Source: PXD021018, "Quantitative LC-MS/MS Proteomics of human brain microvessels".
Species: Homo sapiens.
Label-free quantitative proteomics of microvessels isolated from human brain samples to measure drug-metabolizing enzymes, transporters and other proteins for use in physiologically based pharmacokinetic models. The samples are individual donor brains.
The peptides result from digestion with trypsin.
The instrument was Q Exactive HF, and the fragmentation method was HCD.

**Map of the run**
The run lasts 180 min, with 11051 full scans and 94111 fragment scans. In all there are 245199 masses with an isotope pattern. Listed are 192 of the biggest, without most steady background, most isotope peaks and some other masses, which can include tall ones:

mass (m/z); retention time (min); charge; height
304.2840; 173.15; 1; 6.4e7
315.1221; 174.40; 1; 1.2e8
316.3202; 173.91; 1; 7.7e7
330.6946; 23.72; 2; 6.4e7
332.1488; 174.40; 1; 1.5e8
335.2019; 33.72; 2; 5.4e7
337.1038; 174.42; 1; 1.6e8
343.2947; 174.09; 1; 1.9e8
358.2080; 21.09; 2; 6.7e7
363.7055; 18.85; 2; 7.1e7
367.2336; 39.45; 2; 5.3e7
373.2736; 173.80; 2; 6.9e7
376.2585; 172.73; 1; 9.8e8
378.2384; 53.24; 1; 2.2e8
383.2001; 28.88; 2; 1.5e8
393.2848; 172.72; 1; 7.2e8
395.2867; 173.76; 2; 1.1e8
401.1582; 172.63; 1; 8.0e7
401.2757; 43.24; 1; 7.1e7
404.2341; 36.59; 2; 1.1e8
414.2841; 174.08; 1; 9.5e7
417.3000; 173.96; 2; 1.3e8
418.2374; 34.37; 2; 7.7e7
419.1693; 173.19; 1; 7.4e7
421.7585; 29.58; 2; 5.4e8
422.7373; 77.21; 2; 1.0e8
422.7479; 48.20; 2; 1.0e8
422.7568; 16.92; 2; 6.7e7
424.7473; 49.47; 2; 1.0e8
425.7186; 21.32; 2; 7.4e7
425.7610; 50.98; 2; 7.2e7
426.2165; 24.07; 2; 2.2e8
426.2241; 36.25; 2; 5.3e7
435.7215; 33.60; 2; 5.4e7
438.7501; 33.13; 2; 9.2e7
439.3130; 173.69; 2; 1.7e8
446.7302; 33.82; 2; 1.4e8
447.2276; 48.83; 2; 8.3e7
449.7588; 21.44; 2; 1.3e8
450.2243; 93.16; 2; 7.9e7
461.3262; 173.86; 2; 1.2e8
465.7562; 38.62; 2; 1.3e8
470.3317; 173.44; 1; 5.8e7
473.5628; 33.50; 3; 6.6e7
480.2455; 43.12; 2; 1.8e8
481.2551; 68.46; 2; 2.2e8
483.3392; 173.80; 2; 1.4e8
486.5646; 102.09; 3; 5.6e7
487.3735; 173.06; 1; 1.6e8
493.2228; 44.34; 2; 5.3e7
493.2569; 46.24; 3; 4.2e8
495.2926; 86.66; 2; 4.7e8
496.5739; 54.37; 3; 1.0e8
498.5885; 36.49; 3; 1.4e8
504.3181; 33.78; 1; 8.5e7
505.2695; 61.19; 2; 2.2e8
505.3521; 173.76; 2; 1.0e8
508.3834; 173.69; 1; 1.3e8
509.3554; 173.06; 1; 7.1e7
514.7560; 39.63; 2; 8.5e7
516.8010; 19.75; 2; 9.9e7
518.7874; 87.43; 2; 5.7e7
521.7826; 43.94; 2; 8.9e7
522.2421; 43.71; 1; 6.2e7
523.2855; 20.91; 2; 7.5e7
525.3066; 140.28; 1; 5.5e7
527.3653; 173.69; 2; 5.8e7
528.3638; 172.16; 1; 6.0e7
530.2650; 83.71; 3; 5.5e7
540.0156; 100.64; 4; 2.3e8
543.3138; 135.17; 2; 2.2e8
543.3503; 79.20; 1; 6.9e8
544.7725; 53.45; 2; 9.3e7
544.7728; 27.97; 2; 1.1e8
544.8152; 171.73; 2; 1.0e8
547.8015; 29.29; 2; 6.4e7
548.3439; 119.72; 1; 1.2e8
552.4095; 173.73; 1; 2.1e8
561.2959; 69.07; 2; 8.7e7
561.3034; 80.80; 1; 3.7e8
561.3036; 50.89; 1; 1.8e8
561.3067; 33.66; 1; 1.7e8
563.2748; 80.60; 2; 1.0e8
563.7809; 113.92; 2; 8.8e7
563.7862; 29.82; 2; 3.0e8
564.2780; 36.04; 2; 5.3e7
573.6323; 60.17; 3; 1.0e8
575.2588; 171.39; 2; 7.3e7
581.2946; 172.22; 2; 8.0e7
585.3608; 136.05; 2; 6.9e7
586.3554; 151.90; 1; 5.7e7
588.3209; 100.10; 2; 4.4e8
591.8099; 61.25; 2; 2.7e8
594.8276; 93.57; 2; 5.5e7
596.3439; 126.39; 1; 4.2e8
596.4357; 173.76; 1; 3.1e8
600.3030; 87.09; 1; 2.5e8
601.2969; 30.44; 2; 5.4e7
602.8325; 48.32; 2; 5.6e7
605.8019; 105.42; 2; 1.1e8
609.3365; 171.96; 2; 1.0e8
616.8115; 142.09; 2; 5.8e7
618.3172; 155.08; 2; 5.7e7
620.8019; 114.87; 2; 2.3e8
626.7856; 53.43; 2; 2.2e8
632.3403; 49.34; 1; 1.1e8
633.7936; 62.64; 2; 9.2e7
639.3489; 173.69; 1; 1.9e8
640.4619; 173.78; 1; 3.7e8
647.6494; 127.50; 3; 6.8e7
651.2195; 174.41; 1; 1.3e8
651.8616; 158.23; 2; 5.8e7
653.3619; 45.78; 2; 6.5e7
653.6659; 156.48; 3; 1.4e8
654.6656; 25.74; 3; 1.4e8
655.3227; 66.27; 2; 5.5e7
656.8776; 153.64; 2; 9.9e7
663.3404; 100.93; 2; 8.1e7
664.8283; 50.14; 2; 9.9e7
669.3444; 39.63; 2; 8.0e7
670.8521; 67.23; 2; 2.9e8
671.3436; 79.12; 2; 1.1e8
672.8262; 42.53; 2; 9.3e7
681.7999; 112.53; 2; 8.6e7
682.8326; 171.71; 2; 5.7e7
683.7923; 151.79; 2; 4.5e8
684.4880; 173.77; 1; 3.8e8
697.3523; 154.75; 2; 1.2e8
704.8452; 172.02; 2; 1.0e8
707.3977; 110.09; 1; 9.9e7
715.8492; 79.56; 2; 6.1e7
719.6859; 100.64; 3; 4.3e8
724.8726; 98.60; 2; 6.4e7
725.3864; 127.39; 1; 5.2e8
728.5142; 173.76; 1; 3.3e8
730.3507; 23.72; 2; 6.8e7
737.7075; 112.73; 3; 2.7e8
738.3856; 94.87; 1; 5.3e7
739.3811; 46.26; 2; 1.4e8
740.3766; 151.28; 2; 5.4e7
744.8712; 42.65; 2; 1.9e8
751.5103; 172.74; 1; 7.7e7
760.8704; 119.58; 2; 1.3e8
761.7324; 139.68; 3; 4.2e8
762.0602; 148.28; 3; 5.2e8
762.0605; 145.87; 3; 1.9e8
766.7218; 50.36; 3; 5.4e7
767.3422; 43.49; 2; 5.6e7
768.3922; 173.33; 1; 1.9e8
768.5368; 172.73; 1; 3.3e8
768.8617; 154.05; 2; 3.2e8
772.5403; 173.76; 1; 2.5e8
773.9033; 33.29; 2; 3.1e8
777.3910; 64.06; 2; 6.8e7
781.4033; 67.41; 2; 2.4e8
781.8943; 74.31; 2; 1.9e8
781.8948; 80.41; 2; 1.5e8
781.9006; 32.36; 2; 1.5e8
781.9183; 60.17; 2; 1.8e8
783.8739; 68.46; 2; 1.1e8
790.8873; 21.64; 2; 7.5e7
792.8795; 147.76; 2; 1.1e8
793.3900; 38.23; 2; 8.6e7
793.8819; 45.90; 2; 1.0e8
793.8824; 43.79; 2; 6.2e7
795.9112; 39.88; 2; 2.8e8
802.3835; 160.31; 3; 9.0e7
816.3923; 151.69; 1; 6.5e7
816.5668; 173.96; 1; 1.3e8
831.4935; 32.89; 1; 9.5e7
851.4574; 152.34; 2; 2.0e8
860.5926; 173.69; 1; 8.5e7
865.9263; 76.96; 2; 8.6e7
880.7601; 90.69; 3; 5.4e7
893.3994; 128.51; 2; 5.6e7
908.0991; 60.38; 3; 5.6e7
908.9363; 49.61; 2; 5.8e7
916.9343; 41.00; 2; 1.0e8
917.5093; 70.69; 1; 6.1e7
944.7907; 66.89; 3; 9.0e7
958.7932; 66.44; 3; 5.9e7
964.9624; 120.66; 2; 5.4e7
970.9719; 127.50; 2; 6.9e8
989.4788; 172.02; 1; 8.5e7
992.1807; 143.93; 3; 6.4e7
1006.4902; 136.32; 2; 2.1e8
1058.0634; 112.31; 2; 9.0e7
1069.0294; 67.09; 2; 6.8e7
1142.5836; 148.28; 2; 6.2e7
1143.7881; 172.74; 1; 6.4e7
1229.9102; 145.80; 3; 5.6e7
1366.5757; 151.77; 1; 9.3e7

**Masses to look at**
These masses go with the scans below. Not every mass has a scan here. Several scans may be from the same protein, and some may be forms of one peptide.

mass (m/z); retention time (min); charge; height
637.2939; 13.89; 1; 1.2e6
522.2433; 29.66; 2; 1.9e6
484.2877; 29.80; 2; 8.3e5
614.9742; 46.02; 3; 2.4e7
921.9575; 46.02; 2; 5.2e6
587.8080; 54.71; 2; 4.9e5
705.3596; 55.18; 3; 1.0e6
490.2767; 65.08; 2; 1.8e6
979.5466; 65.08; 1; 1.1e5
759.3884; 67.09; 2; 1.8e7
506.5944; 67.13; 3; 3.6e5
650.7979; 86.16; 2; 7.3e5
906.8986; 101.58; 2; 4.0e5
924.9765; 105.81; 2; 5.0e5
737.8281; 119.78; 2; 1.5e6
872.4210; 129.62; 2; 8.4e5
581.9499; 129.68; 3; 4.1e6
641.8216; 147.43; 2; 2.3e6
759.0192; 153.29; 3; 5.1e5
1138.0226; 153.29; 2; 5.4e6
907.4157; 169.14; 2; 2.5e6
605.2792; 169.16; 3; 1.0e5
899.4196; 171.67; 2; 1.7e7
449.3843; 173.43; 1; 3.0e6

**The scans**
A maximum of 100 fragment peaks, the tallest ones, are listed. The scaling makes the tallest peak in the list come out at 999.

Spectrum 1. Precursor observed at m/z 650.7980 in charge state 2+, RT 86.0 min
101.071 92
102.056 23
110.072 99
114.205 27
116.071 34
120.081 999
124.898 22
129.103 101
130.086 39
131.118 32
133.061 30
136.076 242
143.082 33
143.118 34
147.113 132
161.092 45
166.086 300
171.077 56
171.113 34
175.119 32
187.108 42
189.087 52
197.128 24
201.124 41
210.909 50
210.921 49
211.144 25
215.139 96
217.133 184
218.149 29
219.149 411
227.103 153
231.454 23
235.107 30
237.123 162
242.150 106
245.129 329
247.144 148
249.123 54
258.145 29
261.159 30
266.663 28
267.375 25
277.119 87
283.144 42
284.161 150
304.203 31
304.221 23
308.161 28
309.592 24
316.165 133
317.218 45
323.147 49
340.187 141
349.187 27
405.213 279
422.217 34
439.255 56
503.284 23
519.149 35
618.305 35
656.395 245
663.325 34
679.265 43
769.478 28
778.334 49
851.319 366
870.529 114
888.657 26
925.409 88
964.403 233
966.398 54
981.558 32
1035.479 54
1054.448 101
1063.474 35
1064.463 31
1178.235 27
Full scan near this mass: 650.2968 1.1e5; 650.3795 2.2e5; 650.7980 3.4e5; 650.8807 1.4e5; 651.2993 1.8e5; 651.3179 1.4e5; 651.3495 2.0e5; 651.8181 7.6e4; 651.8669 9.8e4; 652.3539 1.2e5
Proposed peptide: VFEFC[+57.0215]DQDLK
Assignment confidence: probable
Peaks accounted for: 147.113 = y1+ | 503.284 = y4+ | 618.305 = y5+ | 778.334 = y6+ | 925.409 = y7+ | 1054.448 = y8+ | 247.144 = b2+ | 129.103 = y1-H2O+ | 130.086 = y1-NH3+ | 219.149 = a2+ | 519.149 = internal C[+57.0215]DQD | 101.071 = Q immonium | 102.056 = E immonium | 120.081 = F immonium

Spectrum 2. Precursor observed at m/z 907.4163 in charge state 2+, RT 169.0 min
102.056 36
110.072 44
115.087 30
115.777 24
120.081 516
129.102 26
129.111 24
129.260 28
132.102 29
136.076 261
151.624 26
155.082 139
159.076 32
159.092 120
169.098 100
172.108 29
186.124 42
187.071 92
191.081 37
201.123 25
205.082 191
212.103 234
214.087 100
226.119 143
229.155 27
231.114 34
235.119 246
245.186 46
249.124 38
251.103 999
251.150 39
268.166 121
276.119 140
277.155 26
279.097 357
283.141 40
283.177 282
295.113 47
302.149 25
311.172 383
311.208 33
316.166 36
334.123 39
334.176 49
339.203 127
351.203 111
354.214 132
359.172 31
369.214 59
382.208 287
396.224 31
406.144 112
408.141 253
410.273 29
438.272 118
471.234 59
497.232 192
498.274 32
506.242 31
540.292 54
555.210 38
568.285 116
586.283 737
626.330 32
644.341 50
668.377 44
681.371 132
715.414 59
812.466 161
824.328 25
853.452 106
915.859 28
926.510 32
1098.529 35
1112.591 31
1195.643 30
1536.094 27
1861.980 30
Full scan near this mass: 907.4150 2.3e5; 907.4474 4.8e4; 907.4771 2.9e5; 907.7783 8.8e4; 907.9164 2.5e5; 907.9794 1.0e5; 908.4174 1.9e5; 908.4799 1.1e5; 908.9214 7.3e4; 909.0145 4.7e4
Proposed peptide: DYEFM[+15.9949]WNPHLGYIL
Assignment confidence: probable
Peaks accounted for: 132.102 = y1+ | 245.186 = y2+ | 715.414 = y6+ | 812.466 = y7+ | 926.510 = y8+ | 1112.591 = y9+ | 279.097 = b2+ | 408.141 = b3+ | 555.210 = b4+ | 824.328 = b6-CH4SO+ | 251.103 = a2+ | 334.176 = internal LGY | 471.234 = internal HLGY | 568.285 = internal PHLGY | 681.371 = internal PHLGYI | 102.056 = E immonium | 110.072 = H immonium | 120.081 = F immonium | 136.076 = Y immonium | 159.092 = W immonium

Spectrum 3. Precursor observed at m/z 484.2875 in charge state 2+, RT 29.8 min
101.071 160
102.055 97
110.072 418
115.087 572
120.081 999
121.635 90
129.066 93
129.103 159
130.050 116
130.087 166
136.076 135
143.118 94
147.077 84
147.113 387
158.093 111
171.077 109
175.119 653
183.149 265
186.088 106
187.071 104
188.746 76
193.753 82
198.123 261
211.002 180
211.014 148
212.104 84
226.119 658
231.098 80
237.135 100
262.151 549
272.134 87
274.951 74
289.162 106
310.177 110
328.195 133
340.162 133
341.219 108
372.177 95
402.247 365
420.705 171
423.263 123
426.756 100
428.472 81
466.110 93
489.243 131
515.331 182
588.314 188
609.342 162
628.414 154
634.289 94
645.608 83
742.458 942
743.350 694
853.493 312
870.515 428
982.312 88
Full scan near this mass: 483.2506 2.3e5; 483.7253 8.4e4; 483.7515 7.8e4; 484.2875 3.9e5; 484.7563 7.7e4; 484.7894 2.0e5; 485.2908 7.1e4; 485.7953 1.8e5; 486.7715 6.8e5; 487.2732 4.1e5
Proposed peptide: PQNLLINR
Assignment confidence: secure
Peaks accounted for: 175.119 = y1+ | 289.162 = y2+ | 402.247 = y3+ | 515.331 = y4+ | 628.414 = y5+ | 742.458 = y6+ | 870.515 = y7+ | 226.119 = b2+ | 340.162 = b3+ | 158.093 = y1-NH3+ | 272.134 = y2-NH3+ | 853.493 = y7-NH3+ | 198.123 = a2+ | 341.219 = internal NLL | 101.071 = Q immonium

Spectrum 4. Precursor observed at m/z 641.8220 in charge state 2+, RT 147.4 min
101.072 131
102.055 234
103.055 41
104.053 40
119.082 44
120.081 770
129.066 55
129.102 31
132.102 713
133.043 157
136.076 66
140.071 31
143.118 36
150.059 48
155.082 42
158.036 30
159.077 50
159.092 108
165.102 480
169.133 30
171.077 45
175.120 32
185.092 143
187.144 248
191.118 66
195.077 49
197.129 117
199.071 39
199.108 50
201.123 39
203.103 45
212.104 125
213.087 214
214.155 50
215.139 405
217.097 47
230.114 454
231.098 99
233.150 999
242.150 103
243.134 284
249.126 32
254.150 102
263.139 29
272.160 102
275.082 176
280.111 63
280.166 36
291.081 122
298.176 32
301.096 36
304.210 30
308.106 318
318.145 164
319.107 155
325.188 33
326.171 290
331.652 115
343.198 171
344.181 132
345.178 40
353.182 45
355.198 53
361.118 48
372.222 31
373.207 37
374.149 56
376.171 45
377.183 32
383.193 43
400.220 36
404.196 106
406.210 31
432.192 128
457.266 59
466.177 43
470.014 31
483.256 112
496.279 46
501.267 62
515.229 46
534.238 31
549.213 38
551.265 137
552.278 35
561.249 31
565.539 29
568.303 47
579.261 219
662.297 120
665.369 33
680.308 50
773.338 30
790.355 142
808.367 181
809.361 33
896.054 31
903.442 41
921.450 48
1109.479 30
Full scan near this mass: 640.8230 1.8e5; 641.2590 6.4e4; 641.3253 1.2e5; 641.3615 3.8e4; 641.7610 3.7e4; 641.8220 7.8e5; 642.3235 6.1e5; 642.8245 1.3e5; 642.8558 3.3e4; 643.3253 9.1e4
Proposed peptide: FC[+57.0215]TGLTQIETL
Assignment confidence: secure
Peaks accounted for: 132.102 = y1+ | 233.150 = y2+ | 308.106 = b2+ | 466.177 = b4+ | 579.261 = b5+ | 680.308 = b6+ | 808.367 = b7+ | 921.450 = b8+ | 215.139 = y2-H2O+ | 344.181 = y3-H2O+ | 457.266 = y4-H2O+ | 561.249 = b5-H2O+ | 662.297 = b6-H2O+ | 790.355 = b7-H2O+ | 903.442 = b8-H2O+ | 280.111 = a2+ | 551.265 = a5+ | 254.150 = internal TGL-H2O | 272.160 = internal TGL | 301.096 = internal C[+57.0215]TG-H2O | 319.107 = internal C[+57.0215]TG | 325.188 = internal LTQ-H2O | 343.198 = internal LTQ | 373.207 = internal TGLT | 400.220 = internal GLTQ | 432.192 = internal C[+57.0215]TGL | 101.072 = Q immonium | 102.055 = E immonium | 120.081 = F immonium | 133.043 = C(cam) immonium

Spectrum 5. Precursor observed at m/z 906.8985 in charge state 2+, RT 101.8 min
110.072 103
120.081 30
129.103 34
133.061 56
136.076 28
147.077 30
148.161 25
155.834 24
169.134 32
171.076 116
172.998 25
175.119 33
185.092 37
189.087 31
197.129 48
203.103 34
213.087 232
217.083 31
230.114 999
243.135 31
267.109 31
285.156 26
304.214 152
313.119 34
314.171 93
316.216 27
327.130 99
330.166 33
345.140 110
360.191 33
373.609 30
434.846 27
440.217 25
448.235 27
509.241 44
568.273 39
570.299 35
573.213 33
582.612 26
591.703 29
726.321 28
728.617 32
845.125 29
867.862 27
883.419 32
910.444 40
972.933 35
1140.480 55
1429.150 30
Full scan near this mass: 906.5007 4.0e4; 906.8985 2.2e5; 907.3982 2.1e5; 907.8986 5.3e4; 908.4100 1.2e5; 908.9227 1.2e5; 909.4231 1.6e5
Proposed peptide: TDLNPDNLQGGDDLDPN
Assignment confidence: probable
Peaks accounted for: 133.061 = y1+ | 230.114 = y2+ | 345.140 = y3+ | 217.083 = b2+ | 330.166 = b3+ | 883.419 = b8+ | 213.087 = y2-NH3+ | 327.130 = y3-H2O+ | 440.217 = y4-H2O+ | 1140.480 = y11-NH3+ | 189.087 = a2+ | 568.273 = internal PDNLQ

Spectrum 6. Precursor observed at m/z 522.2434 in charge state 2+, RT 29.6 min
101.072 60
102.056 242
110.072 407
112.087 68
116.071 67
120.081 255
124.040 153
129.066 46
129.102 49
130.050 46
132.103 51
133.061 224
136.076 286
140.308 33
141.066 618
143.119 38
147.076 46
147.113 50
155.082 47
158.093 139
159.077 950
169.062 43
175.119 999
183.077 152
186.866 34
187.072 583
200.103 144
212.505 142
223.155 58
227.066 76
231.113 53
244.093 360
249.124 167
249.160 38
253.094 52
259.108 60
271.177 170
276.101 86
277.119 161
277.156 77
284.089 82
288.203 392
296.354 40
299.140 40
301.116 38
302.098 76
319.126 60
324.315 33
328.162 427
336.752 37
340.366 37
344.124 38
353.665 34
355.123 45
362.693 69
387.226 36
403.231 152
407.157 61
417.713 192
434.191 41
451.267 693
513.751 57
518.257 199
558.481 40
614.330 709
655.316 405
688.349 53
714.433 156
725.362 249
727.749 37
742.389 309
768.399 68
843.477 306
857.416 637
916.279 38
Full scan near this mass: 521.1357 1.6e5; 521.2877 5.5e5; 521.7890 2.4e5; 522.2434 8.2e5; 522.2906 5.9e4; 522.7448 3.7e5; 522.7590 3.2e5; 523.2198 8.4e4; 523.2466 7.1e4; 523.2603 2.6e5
Proposed peptide: GEDQYYLR
Assignment confidence: secure
Peaks accounted for: 175.119 = y1+ | 288.203 = y2+ | 451.267 = y3+ | 614.330 = y4+ | 742.389 = y5+ | 857.416 = y6+ | 187.072 = b2+ | 302.098 = b3+ | 158.093 = y1-NH3+ | 271.177 = y2-NH3+ | 725.362 = y5-NH3+ | 169.062 = b2-H2O+ | 284.089 = b3-H2O+ | 159.077 = a2+ | 244.093 = internal DQ | 249.160 = internal YL-CO | 277.156 = internal YL | 407.157 = internal DQY | 101.072 = Q immonium | 102.056 = E immonium | 112.087 = R-NH3 immonium | 136.076 = Y immonium

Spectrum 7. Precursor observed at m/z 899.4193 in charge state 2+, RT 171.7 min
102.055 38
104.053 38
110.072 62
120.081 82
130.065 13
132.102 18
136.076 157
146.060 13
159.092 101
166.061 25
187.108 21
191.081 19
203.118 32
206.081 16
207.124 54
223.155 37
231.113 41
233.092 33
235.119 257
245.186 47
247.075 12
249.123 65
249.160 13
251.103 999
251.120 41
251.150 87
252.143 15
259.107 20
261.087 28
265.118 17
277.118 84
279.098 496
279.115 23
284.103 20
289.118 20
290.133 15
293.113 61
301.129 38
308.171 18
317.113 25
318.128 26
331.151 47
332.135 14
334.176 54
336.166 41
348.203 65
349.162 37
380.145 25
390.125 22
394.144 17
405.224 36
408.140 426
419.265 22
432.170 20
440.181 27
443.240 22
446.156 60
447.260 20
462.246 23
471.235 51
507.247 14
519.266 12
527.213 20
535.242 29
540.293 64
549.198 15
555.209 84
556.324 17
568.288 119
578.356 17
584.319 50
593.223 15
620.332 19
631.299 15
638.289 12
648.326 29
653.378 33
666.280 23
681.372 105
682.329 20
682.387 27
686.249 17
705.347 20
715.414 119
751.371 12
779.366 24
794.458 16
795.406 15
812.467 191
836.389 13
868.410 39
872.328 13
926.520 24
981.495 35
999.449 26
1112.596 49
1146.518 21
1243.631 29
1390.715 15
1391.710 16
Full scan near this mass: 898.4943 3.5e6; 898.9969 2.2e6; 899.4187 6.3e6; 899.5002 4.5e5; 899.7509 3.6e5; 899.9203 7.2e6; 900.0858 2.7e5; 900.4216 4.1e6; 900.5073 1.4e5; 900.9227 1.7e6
Compared with scan 2, this peptide measures about 15.99 Da lighter. Shared peaks include scan 2's b2+, b3+, b4+, y1+, y2+, y6+, y7+ and y9+.
Proposed peptide: DYEFMWNPHLGYIL
Assignment confidence: secure
Peaks accounted for: 132.102 = y1+ | 245.186 = y2+ | 578.356 = y5+ | 715.414 = y6+ | 812.467 = y7+ | 1112.596 = y9+ | 1243.631 = y10+ | 279.098 = b2+ | 408.140 = b3+ | 555.209 = b4+ | 686.249 = b5+ | 872.328 = b6+ | 447.260 = y4-H2O+ | 751.371 = y12-H2O++ | 261.087 = b2-H2O+ | 251.103 = a2+ | 380.145 = a3+ | 527.213 = a4+ | 207.124 = internal PH-CO | 223.155 = internal HL-CO | 235.119 = internal PH | 249.123 = internal EF-CO | 251.120 = internal FM-CO | 251.150 = internal HL | 259.107 = internal EF-H2O | 265.118 = internal YE-CO | 277.118 = internal EF | 279.115 = internal FM | 290.133 = internal MW-CO | 293.113 = internal YE | 301.129 = internal WN | 308.171 = internal HLG | 318.128 = internal MW | 334.176 = internal LGY | 348.203 = internal PHL | 349.162 = internal NPH | 405.224 = internal PHLG | 432.170 = internal MWN | 440.181 = internal YEF | 462.246 = internal NPHL | 471.235 = internal HLGY | 535.242 = internal WNPH | 568.288 = internal PHLGY | 681.372 = internal PHLGYI | 102.055 = E immonium | 104.053 = M immonium | 110.072 = H immonium | 120.081 = F immonium | 136.076 = Y immonium | 159.092 = W immonium

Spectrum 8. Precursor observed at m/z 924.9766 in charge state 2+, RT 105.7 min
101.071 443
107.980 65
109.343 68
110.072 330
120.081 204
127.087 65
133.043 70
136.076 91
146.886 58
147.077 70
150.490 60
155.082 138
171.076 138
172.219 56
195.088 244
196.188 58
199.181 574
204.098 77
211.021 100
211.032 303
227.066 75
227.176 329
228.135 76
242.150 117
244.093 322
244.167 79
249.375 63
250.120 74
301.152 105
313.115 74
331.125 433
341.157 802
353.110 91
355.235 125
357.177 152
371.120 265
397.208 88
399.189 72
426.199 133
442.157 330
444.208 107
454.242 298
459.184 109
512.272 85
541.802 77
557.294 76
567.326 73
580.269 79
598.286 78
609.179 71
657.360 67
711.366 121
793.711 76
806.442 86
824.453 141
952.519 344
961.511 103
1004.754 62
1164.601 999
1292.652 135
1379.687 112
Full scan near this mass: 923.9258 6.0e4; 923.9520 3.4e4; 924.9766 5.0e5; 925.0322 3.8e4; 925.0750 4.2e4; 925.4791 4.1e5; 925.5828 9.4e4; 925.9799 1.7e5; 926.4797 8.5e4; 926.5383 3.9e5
Proposed peptide: LLQDSGAPDGTLNIIHGQ
Assignment confidence: secure
Peaks accounted for: 147.077 = y1+ | 204.098 = y2+ | 341.157 = y3+ | 454.242 = y4+ | 567.326 = y5+ | 952.519 = y9+ | 1164.601 = y11+ | 1292.652 = y13+ | 1379.687 = y14+ | 227.176 = b2+ | 355.235 = b3+ | 557.294 = b5+ | 199.181 = a2+ | 195.088 = internal HG | 228.135 = internal LN | 242.150 = internal LQ | 244.093 = internal QD | 313.115 = internal QDS-H2O | 331.125 = internal QDS | 357.177 = internal LQD | 444.208 = internal LQDS | 598.286 = internal PDGTLN | 101.071 = Q immonium | 110.072 = H immonium

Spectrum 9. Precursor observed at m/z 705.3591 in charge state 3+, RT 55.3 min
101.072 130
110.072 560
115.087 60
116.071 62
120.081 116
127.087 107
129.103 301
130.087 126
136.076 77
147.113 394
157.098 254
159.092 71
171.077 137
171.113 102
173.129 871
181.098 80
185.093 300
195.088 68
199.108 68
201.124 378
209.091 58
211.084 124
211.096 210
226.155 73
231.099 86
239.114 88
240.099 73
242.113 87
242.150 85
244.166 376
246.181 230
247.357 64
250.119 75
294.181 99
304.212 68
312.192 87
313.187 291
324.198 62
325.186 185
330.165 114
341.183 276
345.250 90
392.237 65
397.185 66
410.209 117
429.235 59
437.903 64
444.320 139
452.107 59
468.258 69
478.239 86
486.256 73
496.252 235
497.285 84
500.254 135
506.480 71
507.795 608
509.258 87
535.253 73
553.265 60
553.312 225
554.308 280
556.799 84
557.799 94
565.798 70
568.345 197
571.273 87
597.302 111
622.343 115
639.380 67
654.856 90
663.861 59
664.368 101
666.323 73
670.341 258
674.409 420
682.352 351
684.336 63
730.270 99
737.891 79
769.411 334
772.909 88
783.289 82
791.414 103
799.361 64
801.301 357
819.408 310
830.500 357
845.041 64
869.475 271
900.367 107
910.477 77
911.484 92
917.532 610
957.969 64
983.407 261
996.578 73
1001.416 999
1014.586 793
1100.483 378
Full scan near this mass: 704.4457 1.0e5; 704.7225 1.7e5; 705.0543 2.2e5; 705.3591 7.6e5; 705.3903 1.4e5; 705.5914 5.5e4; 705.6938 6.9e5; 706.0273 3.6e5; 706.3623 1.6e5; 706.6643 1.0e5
Proposed peptide: TVASHTSDSDVPSGVTEVVVK
Assignment confidence: secure
Peaks accounted for: 147.113 = y1+ | 246.181 = y2+ | 345.250 = y3+ | 173.129 = y3++ | 444.320 = y4+ | 674.409 = y6+ | 830.500 = y8+ | 917.532 = y9+ | 1014.586 = y10+ | 507.795 = y10++ | 201.124 = b2+ | 496.252 = b5+ | 597.302 = b6+ | 684.336 = b7+ | 799.361 = b8+ | 1001.416 = b10+ | 1100.483 = b11+ | 129.103 = y1-H2O+ | 130.087 = y1-NH3+ | 996.578 = y10-H2O+ | 341.183 = b4-H2O+ | 478.239 = b5-H2O+ | 666.323 = b7-H2O+ | 983.407 = b10-H2O+ | 244.166 = a3+ | 468.258 = a5+ | 157.098 = internal GV | 171.113 = internal VA | 185.093 = internal PS | 231.099 = internal TE | 239.114 = internal HT | 242.113 = internal PSG | 330.165 = internal VTE | 397.185 = internal ASHT | 429.235 = internal VTEV | 571.273 = internal PSGVTE | 110.072 = H immonium

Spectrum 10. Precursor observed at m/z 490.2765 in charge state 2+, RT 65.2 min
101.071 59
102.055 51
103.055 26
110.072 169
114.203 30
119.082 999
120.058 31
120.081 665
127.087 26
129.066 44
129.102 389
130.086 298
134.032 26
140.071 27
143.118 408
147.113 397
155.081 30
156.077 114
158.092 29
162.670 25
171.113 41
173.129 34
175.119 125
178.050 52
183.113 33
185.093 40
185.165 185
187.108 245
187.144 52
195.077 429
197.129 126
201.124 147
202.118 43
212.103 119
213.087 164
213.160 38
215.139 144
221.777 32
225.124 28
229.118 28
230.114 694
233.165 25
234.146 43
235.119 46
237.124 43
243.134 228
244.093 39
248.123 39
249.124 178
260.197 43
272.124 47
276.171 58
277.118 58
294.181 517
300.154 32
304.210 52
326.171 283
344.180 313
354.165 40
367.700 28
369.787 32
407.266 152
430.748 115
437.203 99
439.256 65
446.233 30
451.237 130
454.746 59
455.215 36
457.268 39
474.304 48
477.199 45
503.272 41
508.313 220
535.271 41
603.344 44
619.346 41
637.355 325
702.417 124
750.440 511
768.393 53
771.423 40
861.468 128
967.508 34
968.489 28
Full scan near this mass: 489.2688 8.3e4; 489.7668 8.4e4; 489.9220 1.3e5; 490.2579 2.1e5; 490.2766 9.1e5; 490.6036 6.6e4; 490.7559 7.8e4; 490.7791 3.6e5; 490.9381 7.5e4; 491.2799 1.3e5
Proposed peptide: TQIETLFK
Assignment confidence: secure
Peaks accounted for: 147.113 = y1+ | 294.181 = y2+ | 407.266 = y3+ | 508.313 = y4+ | 637.355 = y5+ | 750.440 = y6+ | 230.114 = b2+ | 129.102 = y1-H2O+ | 130.086 = y1-NH3+ | 276.171 = y2-H2O+ | 619.346 = y5-H2O+ | 861.468 = y7-NH3+ | 430.748 = y7-H2O++ | 212.103 = b2-H2O+ | 213.087 = b2-NH3+ | 326.171 = b3-NH3+ | 455.215 = b4-NH3+ | 202.118 = a2+ | 187.144 = internal TL-CO | 197.129 = internal TL-H2O | 215.139 = internal TL | 225.124 = internal IE-H2O | 243.134 = internal IE | 344.180 = internal IET | 457.268 = internal IETL | 101.071 = Q immonium | 102.055 = E immonium | 120.081 = F immonium

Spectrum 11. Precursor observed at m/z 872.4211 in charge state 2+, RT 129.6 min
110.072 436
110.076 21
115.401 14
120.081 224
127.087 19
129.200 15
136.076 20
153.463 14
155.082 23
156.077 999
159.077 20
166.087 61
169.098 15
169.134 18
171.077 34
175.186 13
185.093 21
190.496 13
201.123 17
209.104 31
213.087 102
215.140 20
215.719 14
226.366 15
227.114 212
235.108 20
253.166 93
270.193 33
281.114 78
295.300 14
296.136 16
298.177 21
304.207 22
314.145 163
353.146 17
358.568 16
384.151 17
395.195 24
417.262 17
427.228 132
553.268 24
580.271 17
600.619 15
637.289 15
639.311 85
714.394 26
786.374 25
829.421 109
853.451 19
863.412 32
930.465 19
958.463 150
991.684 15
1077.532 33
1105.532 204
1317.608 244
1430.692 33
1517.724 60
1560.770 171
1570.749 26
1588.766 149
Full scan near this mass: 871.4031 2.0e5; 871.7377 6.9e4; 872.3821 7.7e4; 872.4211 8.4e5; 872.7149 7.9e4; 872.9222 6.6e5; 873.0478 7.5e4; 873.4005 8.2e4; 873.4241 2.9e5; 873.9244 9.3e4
Proposed peptide: LRFPAEDEFPDLSAH
Assignment confidence: secure
Peaks accounted for: 156.077 = y1+ | 227.114 = y2+ | 314.145 = y3+ | 427.228 = y4+ | 639.311 = y6+ | 786.374 = y7+ | 270.193 = b2+ | 417.262 = b3+ | 714.394 = b6+ | 829.421 = b7+ | 958.463 = b8+ | 1105.532 = b9+ | 553.268 = b9++ | 1317.608 = b11+ | 1430.692 = b12+ | 1517.724 = b13+ | 1588.766 = b14+ | 209.104 = y2-H2O+ | 296.136 = y3-H2O+ | 253.166 = b2-NH3+ | 1570.749 = b14-H2O+ | 930.465 = a8+ | 1077.532 = a9+ | 1560.770 = a14+ | 863.412 = precursor-H2O++ | 159.077 = internal SA | 169.098 = internal PA | 185.093 = internal PD-CO | 201.123 = internal LS | 213.087 = internal PD | 110.072 = H immonium | 120.081 = F immonium

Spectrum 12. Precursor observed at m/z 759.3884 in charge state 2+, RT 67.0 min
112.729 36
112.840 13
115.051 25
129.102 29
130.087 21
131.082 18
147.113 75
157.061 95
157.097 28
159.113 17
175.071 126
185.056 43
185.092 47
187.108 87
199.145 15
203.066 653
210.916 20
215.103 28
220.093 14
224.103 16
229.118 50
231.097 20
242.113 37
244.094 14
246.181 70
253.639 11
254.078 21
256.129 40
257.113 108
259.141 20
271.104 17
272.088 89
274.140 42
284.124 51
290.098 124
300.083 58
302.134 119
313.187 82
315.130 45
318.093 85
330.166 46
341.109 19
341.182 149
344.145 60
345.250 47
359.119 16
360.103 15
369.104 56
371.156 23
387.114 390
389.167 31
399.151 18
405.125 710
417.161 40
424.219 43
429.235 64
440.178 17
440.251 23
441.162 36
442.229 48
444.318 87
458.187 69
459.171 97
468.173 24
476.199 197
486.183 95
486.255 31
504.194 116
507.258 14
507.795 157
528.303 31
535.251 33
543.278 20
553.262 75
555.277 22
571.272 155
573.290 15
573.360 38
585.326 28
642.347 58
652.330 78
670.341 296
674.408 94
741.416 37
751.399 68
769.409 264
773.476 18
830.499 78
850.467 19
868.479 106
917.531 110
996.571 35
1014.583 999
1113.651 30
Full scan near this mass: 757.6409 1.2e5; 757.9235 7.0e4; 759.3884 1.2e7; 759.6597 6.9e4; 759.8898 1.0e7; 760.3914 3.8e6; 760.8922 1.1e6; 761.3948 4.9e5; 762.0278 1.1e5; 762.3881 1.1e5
Relative to scan 9, this peptide measures about 596.29 Da lighter. Shared peaks include scan 9's y2+, y3+, y4+, y6+, y8+, y9+, y10+ and y10++. Moved by the same mass: scan 9's b8+ to 203.066 (b2+ here), b10+ to 405.125 (b4+ here), b11+ to 504.194 (b5+ here).
Proposed peptide: SDSDVPSGVTEVVVK
Assignment confidence: secure
Peaks accounted for: 147.113 = y1+ | 246.181 = y2+ | 345.250 = y3+ | 444.318 = y4+ | 573.360 = y5+ | 674.408 = y6+ | 773.476 = y7+ | 830.499 = y8+ | 917.531 = y9+ | 1014.583 = y10+ | 507.795 = y10++ | 1113.651 = y11+ | 203.066 = b2+ | 290.098 = b3+ | 405.125 = b4+ | 504.194 = b5+ | 129.102 = y1-H2O+ | 130.087 = y1-NH3+ | 996.571 = y10-H2O+ | 185.056 = b2-H2O+ | 272.088 = b3-H2O+ | 387.114 = b4-H2O+ | 486.183 = b5-H2O+ | 175.071 = a2+ | 476.199 = a5+ | 157.097 = internal GV | 185.092 = internal PS | 187.108 = internal DV-CO | 199.145 = internal VV | 215.103 = internal DV | 224.103 = internal PSG-H2O | 229.118 = internal EV | 231.097 = internal TE | 242.113 = internal PSG | 284.124 = internal SDV-H2O | 300.083 = internal DSD-H2O | 302.134 = internal SDV | 318.093 = internal DSD | 330.166 = internal VTE | 341.182 = internal VPSG | 417.161 = internal DSDV | 429.235 = internal VTEV | 442.229 = internal PSGVT | 571.272 = internal PSGVTE

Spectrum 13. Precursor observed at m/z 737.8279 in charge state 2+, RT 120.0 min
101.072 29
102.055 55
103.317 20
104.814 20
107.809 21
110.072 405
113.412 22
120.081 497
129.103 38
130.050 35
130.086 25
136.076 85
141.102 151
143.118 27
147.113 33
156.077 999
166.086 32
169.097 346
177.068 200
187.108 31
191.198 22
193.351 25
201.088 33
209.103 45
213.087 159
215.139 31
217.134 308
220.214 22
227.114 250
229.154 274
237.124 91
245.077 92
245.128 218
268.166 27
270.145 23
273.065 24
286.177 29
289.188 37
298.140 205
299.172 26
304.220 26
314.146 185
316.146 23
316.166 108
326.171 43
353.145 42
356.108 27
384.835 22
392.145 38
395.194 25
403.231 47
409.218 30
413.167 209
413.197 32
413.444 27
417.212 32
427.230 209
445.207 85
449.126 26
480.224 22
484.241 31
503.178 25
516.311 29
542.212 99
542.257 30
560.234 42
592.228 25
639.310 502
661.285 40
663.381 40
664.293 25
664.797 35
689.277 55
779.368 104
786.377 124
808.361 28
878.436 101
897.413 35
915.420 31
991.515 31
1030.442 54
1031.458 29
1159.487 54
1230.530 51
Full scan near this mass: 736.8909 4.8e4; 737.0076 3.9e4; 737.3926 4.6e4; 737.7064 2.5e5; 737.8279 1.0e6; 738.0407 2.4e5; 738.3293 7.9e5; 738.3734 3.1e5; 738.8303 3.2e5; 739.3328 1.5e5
Compared with scan 11, this peptide measures about 269.19 Da lighter. Shared peaks include scan 11's y1+, y2+, y3+, y4+, y6+ and y7+. Moved by the same mass: that scan's b6+ to 445.207 (b4+ here), b7+ to 560.234 (b5+ here), b8+ to 689.277 (b6+ here).
Proposed peptide: FPAEDEFPDLSAH
Assignment confidence: secure
Peaks accounted for: 156.077 = y1+ | 227.114 = y2+ | 314.146 = y3+ | 427.230 = y4+ | 542.257 = y5+ | 639.310 = y6+ | 786.377 = y7+ | 915.420 = y8+ | 1030.442 = y9+ | 1159.487 = y10+ | 1230.530 = y11+ | 664.293 = y12++ | 245.128 = b2+ | 316.166 = b3+ | 445.207 = b4+ | 560.234 = b5+ | 689.277 = b6+ | 209.103 = y2-H2O+ | 409.218 = y4-H2O+ | 897.413 = y8-H2O+ | 217.134 = a2+ | 417.212 = a4+ | 661.285 = a6+ | 141.102 = internal PA-CO | 169.097 = internal PA | 201.088 = internal AE | 213.087 = internal PD | 245.077 = internal ED | 298.140 = internal PAE | 326.171 = internal PDL | 392.145 = internal DEF | 413.167 = internal PAED | 484.241 = internal PDLSA | 542.212 = internal PAEDE | 102.055 = E immonium | 110.072 = H immonium | 120.081 = F immonium | 664.797 = y12++ M+1

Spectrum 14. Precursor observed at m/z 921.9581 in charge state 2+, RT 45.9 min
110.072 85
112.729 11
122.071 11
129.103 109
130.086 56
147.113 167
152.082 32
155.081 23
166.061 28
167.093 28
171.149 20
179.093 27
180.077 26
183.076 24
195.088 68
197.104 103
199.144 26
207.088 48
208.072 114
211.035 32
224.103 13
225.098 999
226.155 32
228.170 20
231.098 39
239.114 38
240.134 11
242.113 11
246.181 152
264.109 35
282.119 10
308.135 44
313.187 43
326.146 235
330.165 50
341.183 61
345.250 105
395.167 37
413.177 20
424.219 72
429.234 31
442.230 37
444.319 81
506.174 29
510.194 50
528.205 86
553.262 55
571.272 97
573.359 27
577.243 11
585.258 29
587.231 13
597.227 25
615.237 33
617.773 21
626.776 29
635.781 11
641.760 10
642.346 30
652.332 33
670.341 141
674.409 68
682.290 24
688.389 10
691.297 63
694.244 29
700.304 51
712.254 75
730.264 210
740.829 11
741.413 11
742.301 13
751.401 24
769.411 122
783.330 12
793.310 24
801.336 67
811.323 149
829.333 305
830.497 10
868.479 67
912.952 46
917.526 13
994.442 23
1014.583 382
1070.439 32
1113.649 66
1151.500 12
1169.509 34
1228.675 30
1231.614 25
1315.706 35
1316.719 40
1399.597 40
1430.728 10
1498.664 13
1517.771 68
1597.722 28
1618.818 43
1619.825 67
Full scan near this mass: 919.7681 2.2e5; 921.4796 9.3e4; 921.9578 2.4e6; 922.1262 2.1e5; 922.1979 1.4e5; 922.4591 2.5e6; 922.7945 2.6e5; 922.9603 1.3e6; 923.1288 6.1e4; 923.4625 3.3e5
Compared with scan 9, this peptide measures about 271.15 Da lighter. The peaks in common include that scan's y1+, y2+, y3+, y4+, y6+, y8+, y9+ and y10+. Moved by the same mass: that scan's b5+ to 225.098 (b2+ here), b6+ to 326.146 (b3+ here), b7+ to 413.177 (b4+ here), b8+ to 528.205 (b5+ here), b10+ to 730.264 (b7+ here).
Proposed peptide: SHTSDSDVPSGVTEVVVK
Assignment confidence: secure
Peaks accounted for: 147.113 = y1+ | 246.181 = y2+ | 345.250 = y3+ | 444.319 = y4+ | 573.359 = y5+ | 674.409 = y6+ | 830.497 = y8+ | 917.526 = y9+ | 1014.583 = y10+ | 1113.649 = y11+ | 1228.675 = y12+ | 1315.706 = y13+ | 1430.728 = y14+ | 1517.771 = y15+ | 1618.818 = y16+ | 225.098 = b2+ | 326.146 = b3+ | 413.177 = b4+ | 528.205 = b5+ | 615.237 = b6+ | 730.264 = b7+ | 829.333 = b8+ | 1070.439 = b11+ | 1169.509 = b12+ | 585.258 = b12++ | 635.781 = b13++ | 1399.597 = b14+ | 700.304 = b14++ | 1498.664 = b15+ | 1597.722 = b16+ | 129.103 = y1-H2O+ | 130.086 = y1-NH3+ | 228.170 = y2-H2O+ | 207.088 = b2-H2O+ | 308.135 = b3-H2O+ | 395.167 = b4-H2O+ | 510.194 = b5-H2O+ | 597.227 = b6-H2O+ | 712.254 = b7-H2O+ | 811.323 = b8-H2O+ | 1151.500 = b12-H2O+ | 626.776 = b13-H2O++ | 691.297 = b14-H2O++ | 740.829 = b15-H2O++ | 197.104 = a2+ | 801.336 = a8+ | 912.952 = precursor-H2O++ | 171.149 = internal VV-CO | 199.144 = internal VV | 224.103 = internal PSG-H2O | 231.098 = internal TE | 239.114 = internal HT | 242.113 = internal PSG | 330.165 = internal VTE | 341.183 = internal VPSG | 429.234 = internal VTEV | 442.230 = internal PSGVT | 571.272 = internal PSGVTE | 110.072 = H immonium | 1316.719 = y13+ M+1 | 1619.825 = y16+ M+1

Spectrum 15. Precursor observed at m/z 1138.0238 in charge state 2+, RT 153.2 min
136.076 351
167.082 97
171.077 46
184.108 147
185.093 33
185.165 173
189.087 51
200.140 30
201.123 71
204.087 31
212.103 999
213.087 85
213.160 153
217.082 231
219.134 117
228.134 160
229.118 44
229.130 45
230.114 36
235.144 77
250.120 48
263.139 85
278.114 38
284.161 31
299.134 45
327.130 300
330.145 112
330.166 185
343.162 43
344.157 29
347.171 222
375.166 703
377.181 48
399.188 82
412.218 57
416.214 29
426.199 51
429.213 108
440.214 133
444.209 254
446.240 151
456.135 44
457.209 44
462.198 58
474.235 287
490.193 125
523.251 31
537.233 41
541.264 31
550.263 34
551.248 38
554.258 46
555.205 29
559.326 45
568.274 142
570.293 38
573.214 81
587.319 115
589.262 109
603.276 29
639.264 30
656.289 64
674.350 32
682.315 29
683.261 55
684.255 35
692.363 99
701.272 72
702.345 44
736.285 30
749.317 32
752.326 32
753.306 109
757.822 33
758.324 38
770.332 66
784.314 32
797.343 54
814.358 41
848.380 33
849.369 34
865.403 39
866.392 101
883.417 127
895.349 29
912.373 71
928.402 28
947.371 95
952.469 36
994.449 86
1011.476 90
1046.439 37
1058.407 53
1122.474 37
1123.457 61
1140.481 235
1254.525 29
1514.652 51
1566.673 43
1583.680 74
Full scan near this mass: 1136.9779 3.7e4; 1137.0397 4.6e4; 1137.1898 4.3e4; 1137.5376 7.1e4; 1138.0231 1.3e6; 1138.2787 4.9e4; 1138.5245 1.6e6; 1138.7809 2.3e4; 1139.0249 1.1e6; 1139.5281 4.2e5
Relative to scan 5, the neutral mass is about 462.25 Da heavier. Shared peaks include scan 5's b2+, b3+ and b8+. Moved by the same mass: scan 5's y2+ to 692.363 (y6+ here).
Proposed peptide: TDLNPDNLQGGDDLDPNYVLS
Assignment confidence: secure
Peaks accounted for: 219.134 = y2+ | 692.363 = y6+ | 217.082 = b2+ | 330.166 = b3+ | 444.209 = b4+ | 541.264 = b5+ | 656.289 = b6+ | 770.332 = b7+ | 883.417 = b8+ | 1011.476 = b9+ | 1583.680 = b15+ | 201.123 = y2-H2O+ | 674.350 = y6-H2O+ | 426.199 = b4-H2O+ | 523.251 = b5-H2O+ | 639.264 = b6-NH3+ | 752.326 = b7-H2O+ | 753.306 = b7-NH3+ | 865.403 = b8-H2O+ | 866.392 = b8-NH3+ | 994.449 = b9-NH3+ | 189.087 = a2+ | 416.214 = a4+ | 327.130 = internal NPD | 343.162 = internal DLN | 375.166 = internal PNY | 377.181 = internal NYV | 440.214 = internal DLNP | 474.235 = internal PNYV | 490.193 = internal DPNY | 568.274 = internal PDNLQ | 587.319 = internal PNYVL | 136.076 = Y immonium

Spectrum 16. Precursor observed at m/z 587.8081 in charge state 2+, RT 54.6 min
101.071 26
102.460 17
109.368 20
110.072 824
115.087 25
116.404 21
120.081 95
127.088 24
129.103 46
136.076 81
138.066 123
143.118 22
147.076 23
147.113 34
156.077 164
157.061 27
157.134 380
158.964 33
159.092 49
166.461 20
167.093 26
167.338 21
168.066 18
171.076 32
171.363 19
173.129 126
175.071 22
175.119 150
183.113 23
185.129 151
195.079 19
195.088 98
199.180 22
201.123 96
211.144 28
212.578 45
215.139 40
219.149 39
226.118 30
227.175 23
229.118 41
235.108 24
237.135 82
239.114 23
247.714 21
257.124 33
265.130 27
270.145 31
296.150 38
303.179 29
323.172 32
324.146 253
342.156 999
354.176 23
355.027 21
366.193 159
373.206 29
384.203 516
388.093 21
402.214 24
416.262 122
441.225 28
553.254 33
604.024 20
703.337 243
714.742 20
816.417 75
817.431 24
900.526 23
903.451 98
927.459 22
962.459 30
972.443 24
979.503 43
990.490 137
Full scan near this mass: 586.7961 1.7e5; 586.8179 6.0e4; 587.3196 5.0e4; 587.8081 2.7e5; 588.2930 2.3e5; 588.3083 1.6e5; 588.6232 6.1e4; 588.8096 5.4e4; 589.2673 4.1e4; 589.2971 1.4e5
Proposed peptide: ALSSLDGDLAGR
Assignment confidence: secure
Peaks accounted for: 175.119 = y1+ | 303.179 = y3+ | 416.262 = y4+ | 703.337 = y7+ | 816.417 = y8+ | 903.451 = y9+ | 990.490 = y10+ | 185.129 = b2+ | 157.134 = a2+

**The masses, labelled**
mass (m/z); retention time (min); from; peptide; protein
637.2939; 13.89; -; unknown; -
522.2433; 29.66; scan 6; GEDQYYLR; CLU
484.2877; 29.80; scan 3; PQNLLINR; CDK5
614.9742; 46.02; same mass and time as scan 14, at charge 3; SHTSDSDVPSGVTEVVVK; CLU
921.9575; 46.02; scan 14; SHTSDSDVPSGVTEVVVK; CLU
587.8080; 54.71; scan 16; ALSSLDGDLAGR; CKB
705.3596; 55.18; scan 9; TVASHTSDSDVPSGVTEVVVK; CLU
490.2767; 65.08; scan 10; TQIETLFK; CKB
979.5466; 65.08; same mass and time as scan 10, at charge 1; TQIETLFK; CKB
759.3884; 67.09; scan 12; SDSDVPSGVTEVVVK; CLU
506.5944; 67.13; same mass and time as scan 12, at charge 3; SDSDVPSGVTEVVVK; CLU
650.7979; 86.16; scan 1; VFEFC[+57.0215]DQDLK; CDK5
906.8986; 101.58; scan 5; TDLNPDNLQGGDDLDPN; CKB
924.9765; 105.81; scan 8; LLQDSGAPDGTLNIIHGQ; ALDH6A1
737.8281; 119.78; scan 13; FPAEDEFPDLSAH; CKB
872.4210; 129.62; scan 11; LRFPAEDEFPDLSAH; CKB
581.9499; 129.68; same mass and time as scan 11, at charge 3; LRFPAEDEFPDLSAH; CKB
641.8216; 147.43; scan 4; FC[+57.0215]TGLTQIETL; CKB
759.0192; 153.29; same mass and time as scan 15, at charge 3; TDLNPDNLQGGDDLDPNYVLS; CKB
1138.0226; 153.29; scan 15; TDLNPDNLQGGDDLDPNYVLS; CKB
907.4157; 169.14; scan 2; DYEFM[+15.9949]WNPHLGYIL; CKB
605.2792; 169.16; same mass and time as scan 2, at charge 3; DYEFM[+15.9949]WNPHLGYIL; CKB
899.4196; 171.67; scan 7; DYEFMWNPHLGYIL; CKB
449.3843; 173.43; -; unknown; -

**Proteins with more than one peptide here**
- Scans 1 and 3: 2 peptides of Cyclin-dependent kinase 5 (CDK5, Q00535). These scans cover residues 79-88 and 129-136 of its 292 residues.
- Scans 2, 4, 5, 7, 10, 11, 13, 15 and 16: 8 peptides of Creatine kinase B-type (CKB, P12277). These scans cover residues 12-26, 108-128, 161-172, 253-265 and 268-281 of its 381 residues.
- Scans 6, 9, 12 and 14: 4 peptides of Clusterin (CLU, P10909). These scans cover residues 378-385 and 388-408 of its 449 residues.